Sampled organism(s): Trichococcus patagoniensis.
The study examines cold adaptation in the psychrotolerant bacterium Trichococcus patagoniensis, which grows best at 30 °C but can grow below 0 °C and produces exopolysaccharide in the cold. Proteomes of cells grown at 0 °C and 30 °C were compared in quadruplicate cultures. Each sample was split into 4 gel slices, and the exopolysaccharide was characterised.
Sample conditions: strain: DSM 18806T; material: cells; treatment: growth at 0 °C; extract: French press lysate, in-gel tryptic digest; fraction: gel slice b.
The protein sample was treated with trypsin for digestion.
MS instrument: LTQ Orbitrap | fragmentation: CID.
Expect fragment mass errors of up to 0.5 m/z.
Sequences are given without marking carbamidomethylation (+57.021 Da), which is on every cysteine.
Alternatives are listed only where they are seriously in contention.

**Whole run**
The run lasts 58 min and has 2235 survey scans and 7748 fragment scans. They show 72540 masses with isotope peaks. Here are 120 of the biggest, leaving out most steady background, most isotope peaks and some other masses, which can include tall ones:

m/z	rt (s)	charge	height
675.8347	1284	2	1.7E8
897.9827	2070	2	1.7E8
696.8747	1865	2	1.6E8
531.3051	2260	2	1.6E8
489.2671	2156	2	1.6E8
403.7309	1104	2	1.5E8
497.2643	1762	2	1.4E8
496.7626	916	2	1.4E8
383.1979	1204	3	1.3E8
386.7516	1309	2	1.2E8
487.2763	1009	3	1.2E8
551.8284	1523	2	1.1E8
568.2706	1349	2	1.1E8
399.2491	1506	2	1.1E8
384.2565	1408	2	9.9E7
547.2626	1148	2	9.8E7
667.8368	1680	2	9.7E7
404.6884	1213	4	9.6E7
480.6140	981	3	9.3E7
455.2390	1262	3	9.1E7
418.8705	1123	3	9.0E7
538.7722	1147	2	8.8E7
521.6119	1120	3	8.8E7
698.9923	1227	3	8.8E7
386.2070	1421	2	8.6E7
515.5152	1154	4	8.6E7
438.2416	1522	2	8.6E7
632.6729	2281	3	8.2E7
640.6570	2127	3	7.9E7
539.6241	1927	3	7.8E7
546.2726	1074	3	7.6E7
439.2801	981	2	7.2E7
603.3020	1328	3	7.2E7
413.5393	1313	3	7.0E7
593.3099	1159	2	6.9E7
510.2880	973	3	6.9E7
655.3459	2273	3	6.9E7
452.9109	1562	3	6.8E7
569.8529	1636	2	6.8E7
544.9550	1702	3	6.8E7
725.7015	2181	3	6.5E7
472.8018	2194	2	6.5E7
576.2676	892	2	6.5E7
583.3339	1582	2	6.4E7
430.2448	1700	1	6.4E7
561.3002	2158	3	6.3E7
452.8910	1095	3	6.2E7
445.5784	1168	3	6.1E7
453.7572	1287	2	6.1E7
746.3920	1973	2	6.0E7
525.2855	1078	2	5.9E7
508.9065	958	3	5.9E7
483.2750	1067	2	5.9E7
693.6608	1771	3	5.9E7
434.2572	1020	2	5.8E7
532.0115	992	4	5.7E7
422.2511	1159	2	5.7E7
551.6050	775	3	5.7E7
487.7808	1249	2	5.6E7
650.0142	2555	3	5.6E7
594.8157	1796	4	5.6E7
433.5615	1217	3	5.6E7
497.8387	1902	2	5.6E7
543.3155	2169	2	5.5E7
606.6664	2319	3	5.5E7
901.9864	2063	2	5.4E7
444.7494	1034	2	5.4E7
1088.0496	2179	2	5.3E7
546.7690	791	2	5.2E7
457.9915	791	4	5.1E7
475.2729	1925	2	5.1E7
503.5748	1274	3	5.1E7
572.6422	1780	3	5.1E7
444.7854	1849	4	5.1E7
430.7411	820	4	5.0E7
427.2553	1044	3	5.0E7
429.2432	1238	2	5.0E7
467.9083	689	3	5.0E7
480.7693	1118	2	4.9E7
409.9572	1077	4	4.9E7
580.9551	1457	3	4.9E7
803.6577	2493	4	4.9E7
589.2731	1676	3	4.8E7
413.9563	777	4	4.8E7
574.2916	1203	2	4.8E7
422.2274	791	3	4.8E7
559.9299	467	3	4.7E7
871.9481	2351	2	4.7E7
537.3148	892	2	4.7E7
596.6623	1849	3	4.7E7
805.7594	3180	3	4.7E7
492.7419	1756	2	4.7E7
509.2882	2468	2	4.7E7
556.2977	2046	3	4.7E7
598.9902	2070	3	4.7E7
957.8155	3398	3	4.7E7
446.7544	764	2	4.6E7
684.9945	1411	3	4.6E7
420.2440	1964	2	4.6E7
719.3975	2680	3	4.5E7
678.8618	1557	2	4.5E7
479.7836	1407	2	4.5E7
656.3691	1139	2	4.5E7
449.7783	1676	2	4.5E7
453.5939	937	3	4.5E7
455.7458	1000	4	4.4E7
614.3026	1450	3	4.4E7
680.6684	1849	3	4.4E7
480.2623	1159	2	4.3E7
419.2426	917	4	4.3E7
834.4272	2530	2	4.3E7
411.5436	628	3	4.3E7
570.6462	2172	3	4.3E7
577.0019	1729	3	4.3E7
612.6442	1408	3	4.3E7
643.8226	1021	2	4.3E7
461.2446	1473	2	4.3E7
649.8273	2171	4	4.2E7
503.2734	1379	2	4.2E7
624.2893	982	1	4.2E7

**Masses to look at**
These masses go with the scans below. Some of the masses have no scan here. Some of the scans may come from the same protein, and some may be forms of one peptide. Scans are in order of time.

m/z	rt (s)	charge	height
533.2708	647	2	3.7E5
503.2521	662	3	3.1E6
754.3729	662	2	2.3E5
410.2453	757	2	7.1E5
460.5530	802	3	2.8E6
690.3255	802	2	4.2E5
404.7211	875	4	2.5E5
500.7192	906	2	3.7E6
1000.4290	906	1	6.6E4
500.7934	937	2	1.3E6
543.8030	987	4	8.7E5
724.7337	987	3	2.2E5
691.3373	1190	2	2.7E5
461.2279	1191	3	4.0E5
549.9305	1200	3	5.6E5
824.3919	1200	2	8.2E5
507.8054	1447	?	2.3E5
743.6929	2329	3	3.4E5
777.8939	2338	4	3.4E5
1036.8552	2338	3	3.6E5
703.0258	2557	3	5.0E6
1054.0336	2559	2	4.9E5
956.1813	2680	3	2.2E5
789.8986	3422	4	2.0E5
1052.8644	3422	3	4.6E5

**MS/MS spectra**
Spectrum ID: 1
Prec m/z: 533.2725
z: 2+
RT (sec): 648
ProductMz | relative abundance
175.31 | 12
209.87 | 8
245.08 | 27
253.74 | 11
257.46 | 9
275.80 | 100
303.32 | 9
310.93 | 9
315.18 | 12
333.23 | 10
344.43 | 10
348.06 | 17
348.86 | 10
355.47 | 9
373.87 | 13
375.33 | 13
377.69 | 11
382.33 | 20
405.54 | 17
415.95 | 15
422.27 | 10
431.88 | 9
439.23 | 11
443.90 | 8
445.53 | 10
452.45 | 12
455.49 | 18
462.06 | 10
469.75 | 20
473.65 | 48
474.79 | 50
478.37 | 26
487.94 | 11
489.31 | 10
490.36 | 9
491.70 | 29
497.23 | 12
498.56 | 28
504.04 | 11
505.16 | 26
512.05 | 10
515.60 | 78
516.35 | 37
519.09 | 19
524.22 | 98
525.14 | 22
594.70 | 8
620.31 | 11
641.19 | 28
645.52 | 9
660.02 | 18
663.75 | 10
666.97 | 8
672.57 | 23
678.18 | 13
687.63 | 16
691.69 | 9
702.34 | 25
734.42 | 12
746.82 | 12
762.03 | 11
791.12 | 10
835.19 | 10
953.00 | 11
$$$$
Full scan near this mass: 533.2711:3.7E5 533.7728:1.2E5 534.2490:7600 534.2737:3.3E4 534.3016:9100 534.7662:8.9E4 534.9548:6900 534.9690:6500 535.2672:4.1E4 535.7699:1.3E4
First choice: QFVSGEAATR (15%); MLTCARGTR (10%)
More than one sequence is compatible with the scan.
Protein: Uridine phosphorylase (C8U37_1287, A0A2T5I9H7), if the peptide is right
Fragment matches (first sequence): 462.06 -> b4; 519.09 -> b5; 443.90 -> b4-18; 275.80 -> b2 or y2; 524.22 -> parent-18^2

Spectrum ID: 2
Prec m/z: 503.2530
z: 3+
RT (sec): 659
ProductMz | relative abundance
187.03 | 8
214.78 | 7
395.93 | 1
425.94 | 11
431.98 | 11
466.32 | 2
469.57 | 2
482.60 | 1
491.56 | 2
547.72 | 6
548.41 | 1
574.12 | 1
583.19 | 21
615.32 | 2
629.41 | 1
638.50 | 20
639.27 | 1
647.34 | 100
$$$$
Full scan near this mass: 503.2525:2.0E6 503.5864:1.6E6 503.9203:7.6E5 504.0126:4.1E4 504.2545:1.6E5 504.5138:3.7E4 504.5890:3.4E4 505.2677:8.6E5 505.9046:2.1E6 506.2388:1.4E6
First choice: TLQAYM(+15.99)M(+15.99)AHPGKK (90%)
Protein: 1,4-alpha-glucan branching enzyme GlgB (glgB, A0A2T5IN37)
Fragment matches: 547.72 -> y9^2; 583.19 -> y10^2; 647.34 -> y11^2; 431.98 -> y11^3; 187.03 -> a2

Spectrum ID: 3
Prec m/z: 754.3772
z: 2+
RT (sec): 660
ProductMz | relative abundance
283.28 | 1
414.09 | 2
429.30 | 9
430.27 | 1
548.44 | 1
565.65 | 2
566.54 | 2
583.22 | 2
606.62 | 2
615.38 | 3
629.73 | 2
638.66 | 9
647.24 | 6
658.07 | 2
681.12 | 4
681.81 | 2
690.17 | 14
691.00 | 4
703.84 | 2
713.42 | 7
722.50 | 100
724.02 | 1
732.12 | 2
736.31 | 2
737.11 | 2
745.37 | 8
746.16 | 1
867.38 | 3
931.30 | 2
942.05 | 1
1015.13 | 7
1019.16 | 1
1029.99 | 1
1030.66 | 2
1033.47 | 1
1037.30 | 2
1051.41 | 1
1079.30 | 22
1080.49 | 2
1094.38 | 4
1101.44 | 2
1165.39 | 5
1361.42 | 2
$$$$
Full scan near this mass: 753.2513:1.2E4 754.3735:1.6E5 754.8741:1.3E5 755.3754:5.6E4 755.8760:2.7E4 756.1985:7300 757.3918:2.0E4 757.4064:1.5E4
First choice: TLQAYM(+15.99)M(+15.99)AHPGKK (99%)
Protein: 1,4-alpha-glucan branching enzyme GlgB (glgB, A0A2T5IN37)
Fragment matches: 429.30 -> y4; 931.30 -> y8; 1094.38 -> y9; 1165.39 -> y10; 583.22 -> y10^2; 647.24 -> y11^2; 1079.30 -> b9; 1361.42 -> b12; 681.12 -> b12^2; 638.66 -> y11-17^2 or y11-18^2; 745.37 -> parent-18^2; 430.27 -> y4 iso1; 1080.49 -> b9 iso1

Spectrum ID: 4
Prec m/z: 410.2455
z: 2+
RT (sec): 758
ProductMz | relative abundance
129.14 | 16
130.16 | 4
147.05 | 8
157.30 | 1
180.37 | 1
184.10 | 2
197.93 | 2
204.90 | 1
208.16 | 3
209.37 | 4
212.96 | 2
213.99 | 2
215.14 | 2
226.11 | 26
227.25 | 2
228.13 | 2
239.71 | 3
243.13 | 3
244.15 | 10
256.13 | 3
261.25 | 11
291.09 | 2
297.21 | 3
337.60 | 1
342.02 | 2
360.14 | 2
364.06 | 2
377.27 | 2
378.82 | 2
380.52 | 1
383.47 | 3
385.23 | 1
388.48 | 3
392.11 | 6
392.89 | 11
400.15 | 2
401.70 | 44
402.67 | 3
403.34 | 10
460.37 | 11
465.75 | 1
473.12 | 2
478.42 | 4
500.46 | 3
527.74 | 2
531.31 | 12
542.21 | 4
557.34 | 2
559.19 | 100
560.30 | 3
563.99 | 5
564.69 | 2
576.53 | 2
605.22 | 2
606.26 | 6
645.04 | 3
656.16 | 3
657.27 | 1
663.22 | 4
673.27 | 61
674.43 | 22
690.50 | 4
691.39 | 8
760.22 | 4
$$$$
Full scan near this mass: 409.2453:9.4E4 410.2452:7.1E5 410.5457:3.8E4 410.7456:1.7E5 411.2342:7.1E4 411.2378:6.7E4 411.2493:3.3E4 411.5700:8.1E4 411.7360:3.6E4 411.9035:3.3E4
First choice: RVFGVNK (99%)
Protein: 1,4-alpha-glucan branching enzyme GlgB (glgB, A0A2T5IN37)
Fragment matches: 147.05 -> y1; 261.25 -> y2; 360.14 -> y3; 663.22 -> y6; 256.13 -> b2; 403.34 -> b3; 460.37 -> b4; 559.19 -> b5; 673.27 -> b6; 243.13 -> y2-18; 244.15 -> y2-17; 542.21 -> b5-17; 656.16 -> b6-17; 228.13 -> a2; 531.31 -> a5; 129.14 -> a1 or y1-18; 560.30 -> b5 iso1; 657.27 -> b6-17 iso1; 674.43 -> b6 iso1

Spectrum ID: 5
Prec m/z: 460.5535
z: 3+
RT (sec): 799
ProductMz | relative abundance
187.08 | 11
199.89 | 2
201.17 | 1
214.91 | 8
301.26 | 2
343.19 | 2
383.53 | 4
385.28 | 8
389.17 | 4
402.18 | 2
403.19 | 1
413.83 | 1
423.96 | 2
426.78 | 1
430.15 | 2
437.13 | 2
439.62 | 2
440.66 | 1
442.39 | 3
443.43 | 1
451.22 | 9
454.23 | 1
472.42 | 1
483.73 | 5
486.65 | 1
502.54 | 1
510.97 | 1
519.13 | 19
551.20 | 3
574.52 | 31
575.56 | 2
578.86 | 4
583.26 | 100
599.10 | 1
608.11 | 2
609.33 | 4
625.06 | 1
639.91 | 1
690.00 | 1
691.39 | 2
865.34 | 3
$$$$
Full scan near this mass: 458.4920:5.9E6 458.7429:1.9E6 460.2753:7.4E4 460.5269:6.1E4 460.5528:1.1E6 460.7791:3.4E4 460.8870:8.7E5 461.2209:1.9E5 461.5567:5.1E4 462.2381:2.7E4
Compared with scan 2, this peptide measures about 128.10 Da lighter. Shifted by that mass, divided by the ion's charge: scan 2's y9^2 to 483.73 (y8^2 here), y10^2 to 519.13 (y9^2 here), y11^2 to 583.26 (y10^2 here).
First choice: TLQAYM(+15.99)M(+15.99)AHPGK (98%)
Protein: 1,4-alpha-glucan branching enzyme GlgB (glgB, A0A2T5IN37)
Fragment matches: 402.18 -> y7^2; 483.73 -> y8^2; 519.13 -> y9^2; 583.26 -> y10^2; 214.91 -> b2; 187.08 -> a2 or y2-17

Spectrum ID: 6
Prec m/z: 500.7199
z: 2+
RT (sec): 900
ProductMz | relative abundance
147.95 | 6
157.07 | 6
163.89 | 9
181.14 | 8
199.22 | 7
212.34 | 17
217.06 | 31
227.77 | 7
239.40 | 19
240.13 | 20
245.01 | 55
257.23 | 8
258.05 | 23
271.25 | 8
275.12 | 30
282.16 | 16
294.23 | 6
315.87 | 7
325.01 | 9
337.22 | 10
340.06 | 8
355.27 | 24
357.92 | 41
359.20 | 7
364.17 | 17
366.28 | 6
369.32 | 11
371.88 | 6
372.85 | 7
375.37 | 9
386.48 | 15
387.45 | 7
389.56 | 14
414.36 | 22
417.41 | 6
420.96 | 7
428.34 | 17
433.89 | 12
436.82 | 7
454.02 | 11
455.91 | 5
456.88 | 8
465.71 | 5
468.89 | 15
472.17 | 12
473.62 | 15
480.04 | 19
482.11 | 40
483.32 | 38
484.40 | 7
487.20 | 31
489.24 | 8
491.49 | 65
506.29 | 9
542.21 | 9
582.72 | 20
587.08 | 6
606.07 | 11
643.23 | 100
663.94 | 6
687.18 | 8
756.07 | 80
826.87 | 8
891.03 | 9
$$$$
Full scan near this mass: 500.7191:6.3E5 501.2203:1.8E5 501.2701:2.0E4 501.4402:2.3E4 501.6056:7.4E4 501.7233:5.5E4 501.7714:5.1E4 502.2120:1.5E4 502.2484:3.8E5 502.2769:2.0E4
First choice: DELYDAM(+15.99)K (95%)
Protein: Foldase protein PrsA (prsA, A0A2T5IQV6)
Fragment matches: 294.23 -> y2; 480.04 -> y4; 643.23 -> y5; 756.07 -> y6; 245.01 -> b2; 357.92 -> b3; 340.06 -> b3-18; 217.06 -> a2; 491.49 -> parent-18^2

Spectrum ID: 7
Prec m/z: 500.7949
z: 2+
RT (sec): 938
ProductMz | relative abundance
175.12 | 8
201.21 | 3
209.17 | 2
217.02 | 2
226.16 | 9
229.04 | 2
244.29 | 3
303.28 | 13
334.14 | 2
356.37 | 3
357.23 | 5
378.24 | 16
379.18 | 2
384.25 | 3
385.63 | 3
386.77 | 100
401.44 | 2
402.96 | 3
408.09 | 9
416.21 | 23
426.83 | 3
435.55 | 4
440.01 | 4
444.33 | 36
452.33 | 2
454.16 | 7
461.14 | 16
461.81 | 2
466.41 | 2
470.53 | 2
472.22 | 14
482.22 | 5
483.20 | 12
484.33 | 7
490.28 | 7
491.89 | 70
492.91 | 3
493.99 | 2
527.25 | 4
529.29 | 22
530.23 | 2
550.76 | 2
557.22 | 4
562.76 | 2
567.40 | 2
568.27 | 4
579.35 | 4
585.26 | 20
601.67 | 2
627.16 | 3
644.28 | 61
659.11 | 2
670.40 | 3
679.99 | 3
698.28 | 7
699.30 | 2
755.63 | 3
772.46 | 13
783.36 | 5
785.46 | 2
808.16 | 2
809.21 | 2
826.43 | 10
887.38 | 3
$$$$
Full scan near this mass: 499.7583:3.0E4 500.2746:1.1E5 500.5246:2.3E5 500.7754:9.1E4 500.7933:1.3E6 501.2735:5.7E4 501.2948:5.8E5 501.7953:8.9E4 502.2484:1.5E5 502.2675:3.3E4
First choice: LDKDIIQR (99%)
Protein: Glutamate synthase (NADH) small subunit (C8U37_10540, A0A2T5IMU9)
Fragment matches: 175.12 -> y1; 303.28 -> y2; 416.21 -> y3; 529.29 -> y4; 644.28 -> y5; 772.46 -> y6; 386.77 -> y6^2; 887.38 -> y7; 444.33 -> y7^2; 229.04 -> b2; 357.23 -> b3; 472.22 -> b4; 585.26 -> b5; 826.43 -> b7; 454.16 -> b4-18; 568.27 -> b5-17; 670.40 -> a6; 491.89 -> parent-18^2; 530.23 -> y4 iso1

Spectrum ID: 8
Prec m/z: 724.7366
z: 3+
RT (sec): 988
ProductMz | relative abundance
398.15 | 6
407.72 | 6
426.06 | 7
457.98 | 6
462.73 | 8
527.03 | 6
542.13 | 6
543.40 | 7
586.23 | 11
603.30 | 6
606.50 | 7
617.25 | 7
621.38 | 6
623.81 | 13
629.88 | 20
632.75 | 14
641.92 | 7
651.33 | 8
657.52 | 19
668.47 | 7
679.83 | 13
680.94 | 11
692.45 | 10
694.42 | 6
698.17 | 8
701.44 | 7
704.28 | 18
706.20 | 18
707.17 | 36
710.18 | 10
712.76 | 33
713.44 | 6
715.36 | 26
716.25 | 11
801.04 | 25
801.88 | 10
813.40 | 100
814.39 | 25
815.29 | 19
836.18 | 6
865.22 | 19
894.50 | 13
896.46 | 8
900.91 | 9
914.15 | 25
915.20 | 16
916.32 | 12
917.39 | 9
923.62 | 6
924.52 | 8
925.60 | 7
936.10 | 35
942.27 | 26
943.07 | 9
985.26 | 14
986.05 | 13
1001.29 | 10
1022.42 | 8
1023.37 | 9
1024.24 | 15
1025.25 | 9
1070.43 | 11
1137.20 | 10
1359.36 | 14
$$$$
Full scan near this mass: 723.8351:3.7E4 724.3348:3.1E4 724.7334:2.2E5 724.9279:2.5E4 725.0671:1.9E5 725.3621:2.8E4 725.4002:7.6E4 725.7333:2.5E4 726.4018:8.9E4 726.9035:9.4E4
First choice: TTVAAKGDAVSTQEPITVAKGK (99%)
Protein: serine-type D-Ala-D-Ala carboxypeptidase (C8U37_1134, A0A2T5IIE6)
Fragment matches: 603.30 -> y6; 813.40 -> y8; 942.27 -> y9; 1070.43 -> y10; 586.23 -> y11^2; 629.88 -> y12^2; 801.04 -> y16^2; 865.22 -> y17^2; 936.10 -> y19^2; 914.15 -> b10; 1001.29 -> b11; 1359.36 -> b14; 698.17 -> y7-18; 426.06 -> b5-18; 985.26 -> y20^2 or b20^2; 814.39 -> y8 iso1; 915.20 -> b10 iso1

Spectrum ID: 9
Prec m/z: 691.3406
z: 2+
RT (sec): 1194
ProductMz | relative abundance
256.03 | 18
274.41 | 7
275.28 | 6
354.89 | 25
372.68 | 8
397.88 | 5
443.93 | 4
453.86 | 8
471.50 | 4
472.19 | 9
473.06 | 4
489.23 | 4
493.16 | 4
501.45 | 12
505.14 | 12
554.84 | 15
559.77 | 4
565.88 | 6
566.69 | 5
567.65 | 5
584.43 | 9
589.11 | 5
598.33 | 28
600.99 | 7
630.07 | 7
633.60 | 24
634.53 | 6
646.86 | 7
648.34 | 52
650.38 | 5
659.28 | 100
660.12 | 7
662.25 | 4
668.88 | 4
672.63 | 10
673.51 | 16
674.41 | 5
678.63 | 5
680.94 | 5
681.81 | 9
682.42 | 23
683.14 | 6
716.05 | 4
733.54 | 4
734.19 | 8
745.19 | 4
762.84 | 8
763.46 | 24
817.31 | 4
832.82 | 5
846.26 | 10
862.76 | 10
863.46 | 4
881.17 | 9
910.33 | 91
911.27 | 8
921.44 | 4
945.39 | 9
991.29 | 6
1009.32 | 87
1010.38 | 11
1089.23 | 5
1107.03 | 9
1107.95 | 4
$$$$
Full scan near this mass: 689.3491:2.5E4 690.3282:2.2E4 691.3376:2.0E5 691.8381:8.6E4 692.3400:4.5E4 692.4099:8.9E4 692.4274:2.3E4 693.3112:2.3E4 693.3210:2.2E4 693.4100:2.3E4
First choice: DASVVFDM(+15.99)PEKK (99%)
Protein: 1,4-alpha-glucan branching enzyme GlgB (glgB, A0A2T5IN37)
Fragment matches: 501.45 -> y4; 648.34 -> y5; 763.46 -> y6; 910.33 -> y7; 1009.32 -> y8; 505.14 -> y8^2; 554.84 -> y9^2; 598.33 -> y10^2; 633.60 -> y11^2; 472.19 -> b5; 734.19 -> b7; 881.17 -> b8; 745.19 -> y6-18; 256.03 -> b3-18; 354.89 -> b4-18; 1089.23 -> b10-18; 682.42 -> parent-18^2; 473.06 -> b5 iso1; 911.27 -> y7 iso1; 1010.38 -> y8 iso1

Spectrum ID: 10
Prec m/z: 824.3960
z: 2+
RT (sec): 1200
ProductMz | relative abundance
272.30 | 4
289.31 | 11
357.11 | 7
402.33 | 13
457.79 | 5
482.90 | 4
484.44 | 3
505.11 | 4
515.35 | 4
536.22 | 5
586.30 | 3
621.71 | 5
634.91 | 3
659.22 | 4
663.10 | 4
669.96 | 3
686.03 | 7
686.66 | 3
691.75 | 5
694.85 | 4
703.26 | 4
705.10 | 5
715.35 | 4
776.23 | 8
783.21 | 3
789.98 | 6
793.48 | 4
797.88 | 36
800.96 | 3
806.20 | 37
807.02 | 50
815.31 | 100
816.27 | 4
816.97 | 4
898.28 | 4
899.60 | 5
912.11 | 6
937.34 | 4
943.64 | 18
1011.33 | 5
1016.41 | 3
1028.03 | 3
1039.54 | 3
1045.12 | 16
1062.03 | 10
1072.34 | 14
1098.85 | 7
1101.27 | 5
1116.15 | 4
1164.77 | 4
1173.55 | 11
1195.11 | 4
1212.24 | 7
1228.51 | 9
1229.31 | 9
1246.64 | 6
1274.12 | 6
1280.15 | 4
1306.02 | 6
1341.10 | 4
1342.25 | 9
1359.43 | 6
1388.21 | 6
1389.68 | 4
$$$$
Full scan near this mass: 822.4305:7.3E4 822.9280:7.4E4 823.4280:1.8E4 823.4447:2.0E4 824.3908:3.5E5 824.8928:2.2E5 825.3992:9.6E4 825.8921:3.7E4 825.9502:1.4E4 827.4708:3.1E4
First choice: QMNTTENNEALLNR (99%)
Protein: Transcription termination factor Rho (rho, A0A2T5IF47)
Fragment matches: 289.31 -> y2; 402.33 -> y3; 515.35 -> y4; 586.30 -> y5; 715.35 -> y6; 943.64 -> y8; 1072.34 -> y9; 1173.55 -> y10; 694.85 -> y12^2; 1246.64 -> b11; 357.11 -> b3-17; 1228.51 -> b11-18; 815.31 -> parent-18^2

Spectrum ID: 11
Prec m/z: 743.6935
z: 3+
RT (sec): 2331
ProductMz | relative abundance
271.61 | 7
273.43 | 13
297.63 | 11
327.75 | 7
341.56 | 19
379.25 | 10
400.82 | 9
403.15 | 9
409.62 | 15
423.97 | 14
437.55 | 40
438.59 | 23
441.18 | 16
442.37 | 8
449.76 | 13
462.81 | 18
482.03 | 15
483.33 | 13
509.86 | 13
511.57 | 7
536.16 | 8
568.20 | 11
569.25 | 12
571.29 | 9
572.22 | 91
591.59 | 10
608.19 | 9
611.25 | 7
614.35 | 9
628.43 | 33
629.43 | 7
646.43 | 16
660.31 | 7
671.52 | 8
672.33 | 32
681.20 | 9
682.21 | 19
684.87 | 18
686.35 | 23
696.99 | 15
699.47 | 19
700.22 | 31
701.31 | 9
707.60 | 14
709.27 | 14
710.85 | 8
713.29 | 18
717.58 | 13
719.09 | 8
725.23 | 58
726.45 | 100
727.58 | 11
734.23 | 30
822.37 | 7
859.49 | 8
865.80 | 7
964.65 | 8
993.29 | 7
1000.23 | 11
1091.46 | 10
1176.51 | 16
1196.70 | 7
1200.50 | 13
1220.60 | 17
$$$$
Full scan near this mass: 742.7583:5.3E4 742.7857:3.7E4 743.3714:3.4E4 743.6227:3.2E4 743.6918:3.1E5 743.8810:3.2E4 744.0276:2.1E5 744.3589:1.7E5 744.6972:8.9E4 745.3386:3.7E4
First choice: unknown

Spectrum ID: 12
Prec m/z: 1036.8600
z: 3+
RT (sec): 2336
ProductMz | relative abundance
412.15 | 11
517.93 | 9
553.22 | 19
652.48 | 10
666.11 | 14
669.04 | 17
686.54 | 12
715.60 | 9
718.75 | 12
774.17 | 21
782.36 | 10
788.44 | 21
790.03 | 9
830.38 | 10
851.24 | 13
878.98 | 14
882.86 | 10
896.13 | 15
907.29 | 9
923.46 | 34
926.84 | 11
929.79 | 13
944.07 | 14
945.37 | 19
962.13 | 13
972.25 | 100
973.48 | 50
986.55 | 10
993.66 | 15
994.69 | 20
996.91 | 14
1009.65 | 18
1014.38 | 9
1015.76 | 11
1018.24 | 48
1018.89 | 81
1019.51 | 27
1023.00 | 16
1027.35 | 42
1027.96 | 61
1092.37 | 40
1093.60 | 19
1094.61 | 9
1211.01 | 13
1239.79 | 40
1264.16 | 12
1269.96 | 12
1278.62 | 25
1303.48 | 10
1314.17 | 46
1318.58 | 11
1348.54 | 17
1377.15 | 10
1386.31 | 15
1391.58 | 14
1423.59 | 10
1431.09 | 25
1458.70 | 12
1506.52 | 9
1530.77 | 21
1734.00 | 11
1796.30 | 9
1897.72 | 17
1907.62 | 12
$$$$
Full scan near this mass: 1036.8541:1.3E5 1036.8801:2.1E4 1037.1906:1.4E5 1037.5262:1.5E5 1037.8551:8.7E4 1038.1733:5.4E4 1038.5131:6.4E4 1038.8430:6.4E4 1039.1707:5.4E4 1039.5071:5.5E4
First choice: AAFVIEDETDKVLVNQNGEEALGIASM(+15.99)TK (90%)
Protein: serine-type D-Ala-D-Ala carboxypeptidase (C8U37_1134, A0A2T5IIE6)
Fragment matches: 553.22 -> y5; 666.11 -> y6; 907.29 -> y9; 669.04 -> y13^2; 790.03 -> y15^2; 896.13 -> y17^2; 945.37 -> y18^2; 1009.65 -> y19^2; 1239.79 -> y23^2; 1318.58 -> b12; 1530.77 -> b14; 944.07 -> b17^2; 972.25 -> b18^2; 1278.62 -> b24^2; 1314.17 -> b25^2; 1431.09 -> b27^2; 1019.51 -> y10-17; 1027.96 -> b19-18^2

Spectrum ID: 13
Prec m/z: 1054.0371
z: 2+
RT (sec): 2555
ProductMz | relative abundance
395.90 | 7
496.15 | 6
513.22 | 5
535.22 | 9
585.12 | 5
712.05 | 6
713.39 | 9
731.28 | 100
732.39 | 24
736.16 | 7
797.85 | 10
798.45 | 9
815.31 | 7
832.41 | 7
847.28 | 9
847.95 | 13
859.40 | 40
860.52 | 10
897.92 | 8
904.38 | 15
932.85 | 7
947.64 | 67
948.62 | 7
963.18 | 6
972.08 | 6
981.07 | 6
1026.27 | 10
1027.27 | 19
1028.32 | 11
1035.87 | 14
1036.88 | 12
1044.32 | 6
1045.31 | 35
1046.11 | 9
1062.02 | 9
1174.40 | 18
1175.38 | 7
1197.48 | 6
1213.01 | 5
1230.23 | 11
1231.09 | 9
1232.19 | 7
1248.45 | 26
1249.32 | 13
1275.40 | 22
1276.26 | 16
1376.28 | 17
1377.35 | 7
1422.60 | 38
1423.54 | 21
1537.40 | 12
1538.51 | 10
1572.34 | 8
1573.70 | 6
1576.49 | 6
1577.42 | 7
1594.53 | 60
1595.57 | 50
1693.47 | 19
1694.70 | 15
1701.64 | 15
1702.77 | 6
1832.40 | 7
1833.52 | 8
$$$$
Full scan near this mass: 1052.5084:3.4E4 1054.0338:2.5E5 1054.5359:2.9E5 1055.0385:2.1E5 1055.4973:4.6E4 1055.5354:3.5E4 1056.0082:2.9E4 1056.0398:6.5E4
First choice: NVSLVGDFTEWKPVEMQK (99%)
Protein: 1,4-alpha-glucan branching enzyme GlgB (glgB, A0A2T5IN37)
Fragment matches: 535.22 -> y4; 731.28 -> y6; 859.40 -> y7; 1174.40 -> y9; 1275.40 -> y10; 1422.60 -> y11; 1537.40 -> y12; 1594.53 -> y13; 797.85 -> y13^2; 1693.47 -> y14; 847.28 -> y14^2; 947.64 -> y16^2; 513.22 -> b5; 832.41 -> b8; 1248.45 -> b11; 1376.28 -> b12; 1701.64 -> b15; 1027.27 -> y8-18; 1576.49 -> y13-18; 1577.42 -> y13-17; 395.90 -> b4-18; 496.15 -> b5-17; 815.31 -> b8-17; 1044.32 -> b10-18; 1230.23 -> b11-18; 732.39 -> y6 iso1; 860.52 -> y7 iso1; 1028.32 -> y8-18 iso1; 1175.38 -> y9 iso1; 1231.09 -> b11-18 iso1; 1249.32 -> b11 iso1; 1276.26 -> y10 iso1; 1377.35 -> b12 iso1; 1423.54 -> y11 iso1; 1538.51 -> y12 iso1; 1595.57 -> y13 iso1; 1702.77 -> b15 iso1

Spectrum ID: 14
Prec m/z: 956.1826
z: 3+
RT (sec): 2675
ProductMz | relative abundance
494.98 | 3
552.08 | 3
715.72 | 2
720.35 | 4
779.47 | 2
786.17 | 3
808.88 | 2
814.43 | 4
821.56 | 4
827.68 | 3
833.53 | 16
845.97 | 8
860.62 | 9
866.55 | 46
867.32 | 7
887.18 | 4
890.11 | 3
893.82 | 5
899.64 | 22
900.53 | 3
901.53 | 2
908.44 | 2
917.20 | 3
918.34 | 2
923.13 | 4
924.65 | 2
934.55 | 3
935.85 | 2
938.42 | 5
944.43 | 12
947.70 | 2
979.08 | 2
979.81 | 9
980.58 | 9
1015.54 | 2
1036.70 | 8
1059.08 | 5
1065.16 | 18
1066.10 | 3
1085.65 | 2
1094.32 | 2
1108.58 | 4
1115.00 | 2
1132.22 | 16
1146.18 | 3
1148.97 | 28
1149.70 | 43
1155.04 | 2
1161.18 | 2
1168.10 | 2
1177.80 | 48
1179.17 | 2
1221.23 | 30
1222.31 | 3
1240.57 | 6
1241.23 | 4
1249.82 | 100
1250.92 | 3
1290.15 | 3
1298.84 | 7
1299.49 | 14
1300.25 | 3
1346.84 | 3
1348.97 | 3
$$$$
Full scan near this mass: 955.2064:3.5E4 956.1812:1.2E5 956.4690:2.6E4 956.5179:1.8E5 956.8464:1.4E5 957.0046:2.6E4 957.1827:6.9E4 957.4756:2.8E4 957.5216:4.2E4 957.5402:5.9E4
First choice: VAVVGSGPAGLATAHYLTSVGHAVTVFER (99%)
Protein: Glutamate synthase (NADH) small subunit (C8U37_10540, A0A2T5IMU9)
Fragment matches: 821.56 -> y7; 1015.54 -> y9; 944.43 -> y17^2; 1036.70 -> y19^2; 1065.16 -> y20^2; 1148.97 -> y22^2; 1177.80 -> y23^2; 1221.23 -> y24^2; 1249.82 -> y25^2; 1299.49 -> y26^2; 866.55 -> y26^3; 1348.97 -> y27^2; 899.64 -> y27^3; 908.44 -> b11; 1059.08 -> b23^2; 1108.58 -> b24^2; 1346.84 -> b28^2; 860.62 -> y26-18^3; 833.53 -> b18^2 or y25^3; 979.81 -> y18^2 or b12

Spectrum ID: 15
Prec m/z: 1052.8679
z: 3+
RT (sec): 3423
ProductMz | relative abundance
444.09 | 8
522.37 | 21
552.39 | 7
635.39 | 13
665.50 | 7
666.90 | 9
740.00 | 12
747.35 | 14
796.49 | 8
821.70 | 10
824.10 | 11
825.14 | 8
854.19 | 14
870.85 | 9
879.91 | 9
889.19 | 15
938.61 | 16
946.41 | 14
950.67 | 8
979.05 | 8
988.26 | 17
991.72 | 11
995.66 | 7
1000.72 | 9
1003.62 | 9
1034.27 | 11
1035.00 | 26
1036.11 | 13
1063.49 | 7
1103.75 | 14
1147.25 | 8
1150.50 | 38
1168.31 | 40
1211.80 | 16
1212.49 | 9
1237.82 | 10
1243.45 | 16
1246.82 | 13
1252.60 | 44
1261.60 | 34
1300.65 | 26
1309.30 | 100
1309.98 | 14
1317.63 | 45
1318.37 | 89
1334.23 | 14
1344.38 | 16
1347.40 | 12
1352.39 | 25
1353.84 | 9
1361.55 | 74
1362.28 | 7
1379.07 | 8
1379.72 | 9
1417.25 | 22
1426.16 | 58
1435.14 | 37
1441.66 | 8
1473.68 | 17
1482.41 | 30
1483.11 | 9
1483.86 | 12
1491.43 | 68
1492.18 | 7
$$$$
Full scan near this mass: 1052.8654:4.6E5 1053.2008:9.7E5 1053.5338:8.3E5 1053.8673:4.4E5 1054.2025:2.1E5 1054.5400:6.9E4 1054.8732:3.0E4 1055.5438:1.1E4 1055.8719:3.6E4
First choice: ALHEVDDANTGLEILDADNSLESVLSFIR (99%)
Protein: 1,4-alpha-glucan branching enzyme GlgB (glgB, A0A2T5IN37)
Fragment matches: 522.37 -> y4; 635.39 -> y5; 821.70 -> y7; 950.67 -> y8; 1063.49 -> y9; 1150.50 -> y10; 1379.72 -> y12; 1246.82 -> y23^2; 1353.84 -> y25^2; 991.72 -> y27^3; 665.50 -> b6; 740.00 -> b14^2; 796.49 -> b15^2; 854.19 -> b16^2; 1168.31 -> b22^2; 1212.49 -> b23^2; 1261.60 -> b24^2; 1318.37 -> b25^2; 1361.55 -> b26^2; 1435.14 -> b27^2; 1491.43 -> b28^2; 1237.82 -> y23-18^2; 1252.60 -> b24-18^2; 1309.30 -> b25-18^2; 1426.16 -> b27-18^2

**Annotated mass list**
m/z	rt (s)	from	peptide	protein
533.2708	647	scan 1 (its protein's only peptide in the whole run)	QFVSGEAATR (only a guess)	Uridine phosphorylase (A0A2T5I9H7), if the peptide is right (rests on one peptide)
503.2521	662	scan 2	TLQAYM(+15.99)M(+15.99)AHPGKK	glgB
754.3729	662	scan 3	TLQAYM(+15.99)M(+15.99)AHPGKK	glgB
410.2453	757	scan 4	RVFGVNK	glgB
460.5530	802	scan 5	TLQAYM(+15.99)M(+15.99)AHPGK	glgB
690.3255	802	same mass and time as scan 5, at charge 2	TLQAYM(+15.99)M(+15.99)AHPGK	glgB
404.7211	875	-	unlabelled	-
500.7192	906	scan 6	DELYDAM(+15.99)K	prsA
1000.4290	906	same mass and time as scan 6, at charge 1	DELYDAM(+15.99)K	prsA
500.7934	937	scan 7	LDKDIIQR	Glutamate synthase (NADH) small subunit (A0A2T5IMU9)
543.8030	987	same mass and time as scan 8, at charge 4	TTVAAKGDAVSTQEPITVAKGK	serine-type D-Ala-D-Ala carboxypeptidase (A0A2T5IIE6)
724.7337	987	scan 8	TTVAAKGDAVSTQEPITVAKGK	serine-type D-Ala-D-Ala carboxypeptidase (A0A2T5IIE6)
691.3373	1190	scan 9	DASVVFDM(+15.99)PEKK	glgB
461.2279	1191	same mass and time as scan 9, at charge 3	DASVVFDM(+15.99)PEKK	glgB
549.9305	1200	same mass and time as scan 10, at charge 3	QMNTTENNEALLNR	rho
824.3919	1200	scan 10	QMNTTENNEALLNR	rho
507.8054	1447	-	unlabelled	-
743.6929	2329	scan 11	unlabelled	-
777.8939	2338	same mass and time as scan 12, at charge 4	AAFVIEDETDKVLVNQNGEEALGIASM(+15.99)TK	serine-type D-Ala-D-Ala carboxypeptidase (A0A2T5IIE6)
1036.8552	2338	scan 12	AAFVIEDETDKVLVNQNGEEALGIASM(+15.99)TK	serine-type D-Ala-D-Ala carboxypeptidase (A0A2T5IIE6)
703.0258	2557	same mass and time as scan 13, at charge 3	NVSLVGDFTEWKPVEMQK	glgB
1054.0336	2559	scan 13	NVSLVGDFTEWKPVEMQK	glgB
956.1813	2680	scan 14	VAVVGSGPAGLATAHYLTSVGHAVTVFER	Glutamate synthase (NADH) small subunit (A0A2T5IMU9)
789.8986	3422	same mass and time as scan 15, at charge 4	ALHEVDDANTGLEILDADNSLESVLSFIR	glgB
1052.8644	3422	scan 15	ALHEVDDANTGLEILDADNSLESVLSFIR	glgB

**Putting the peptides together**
- Scans 2, 3, 4, 5, 9, 13 and 15: 6 peptides of 1,4-alpha-glucan branching enzyme GlgB (glgB, A0A2T5IN37). These scans cover residues 54-71, 119-130, 456-468, 517-545 and 630-636 of its 636 residues.
- Scans 7 and 14: 2 peptides of Glutamate synthase (NADH) small subunit (C8U37_10540, A0A2T5IMU9). These scans cover residues 154-182 and 199-206 of its 493 residues.
- Scans 8 and 12: 2 peptides of serine-type D-Ala-D-Ala carboxypeptidase (C8U37_1134, A0A2T5IIE6). These scans cover residues 42-70 and 310-331 of its 447 residues.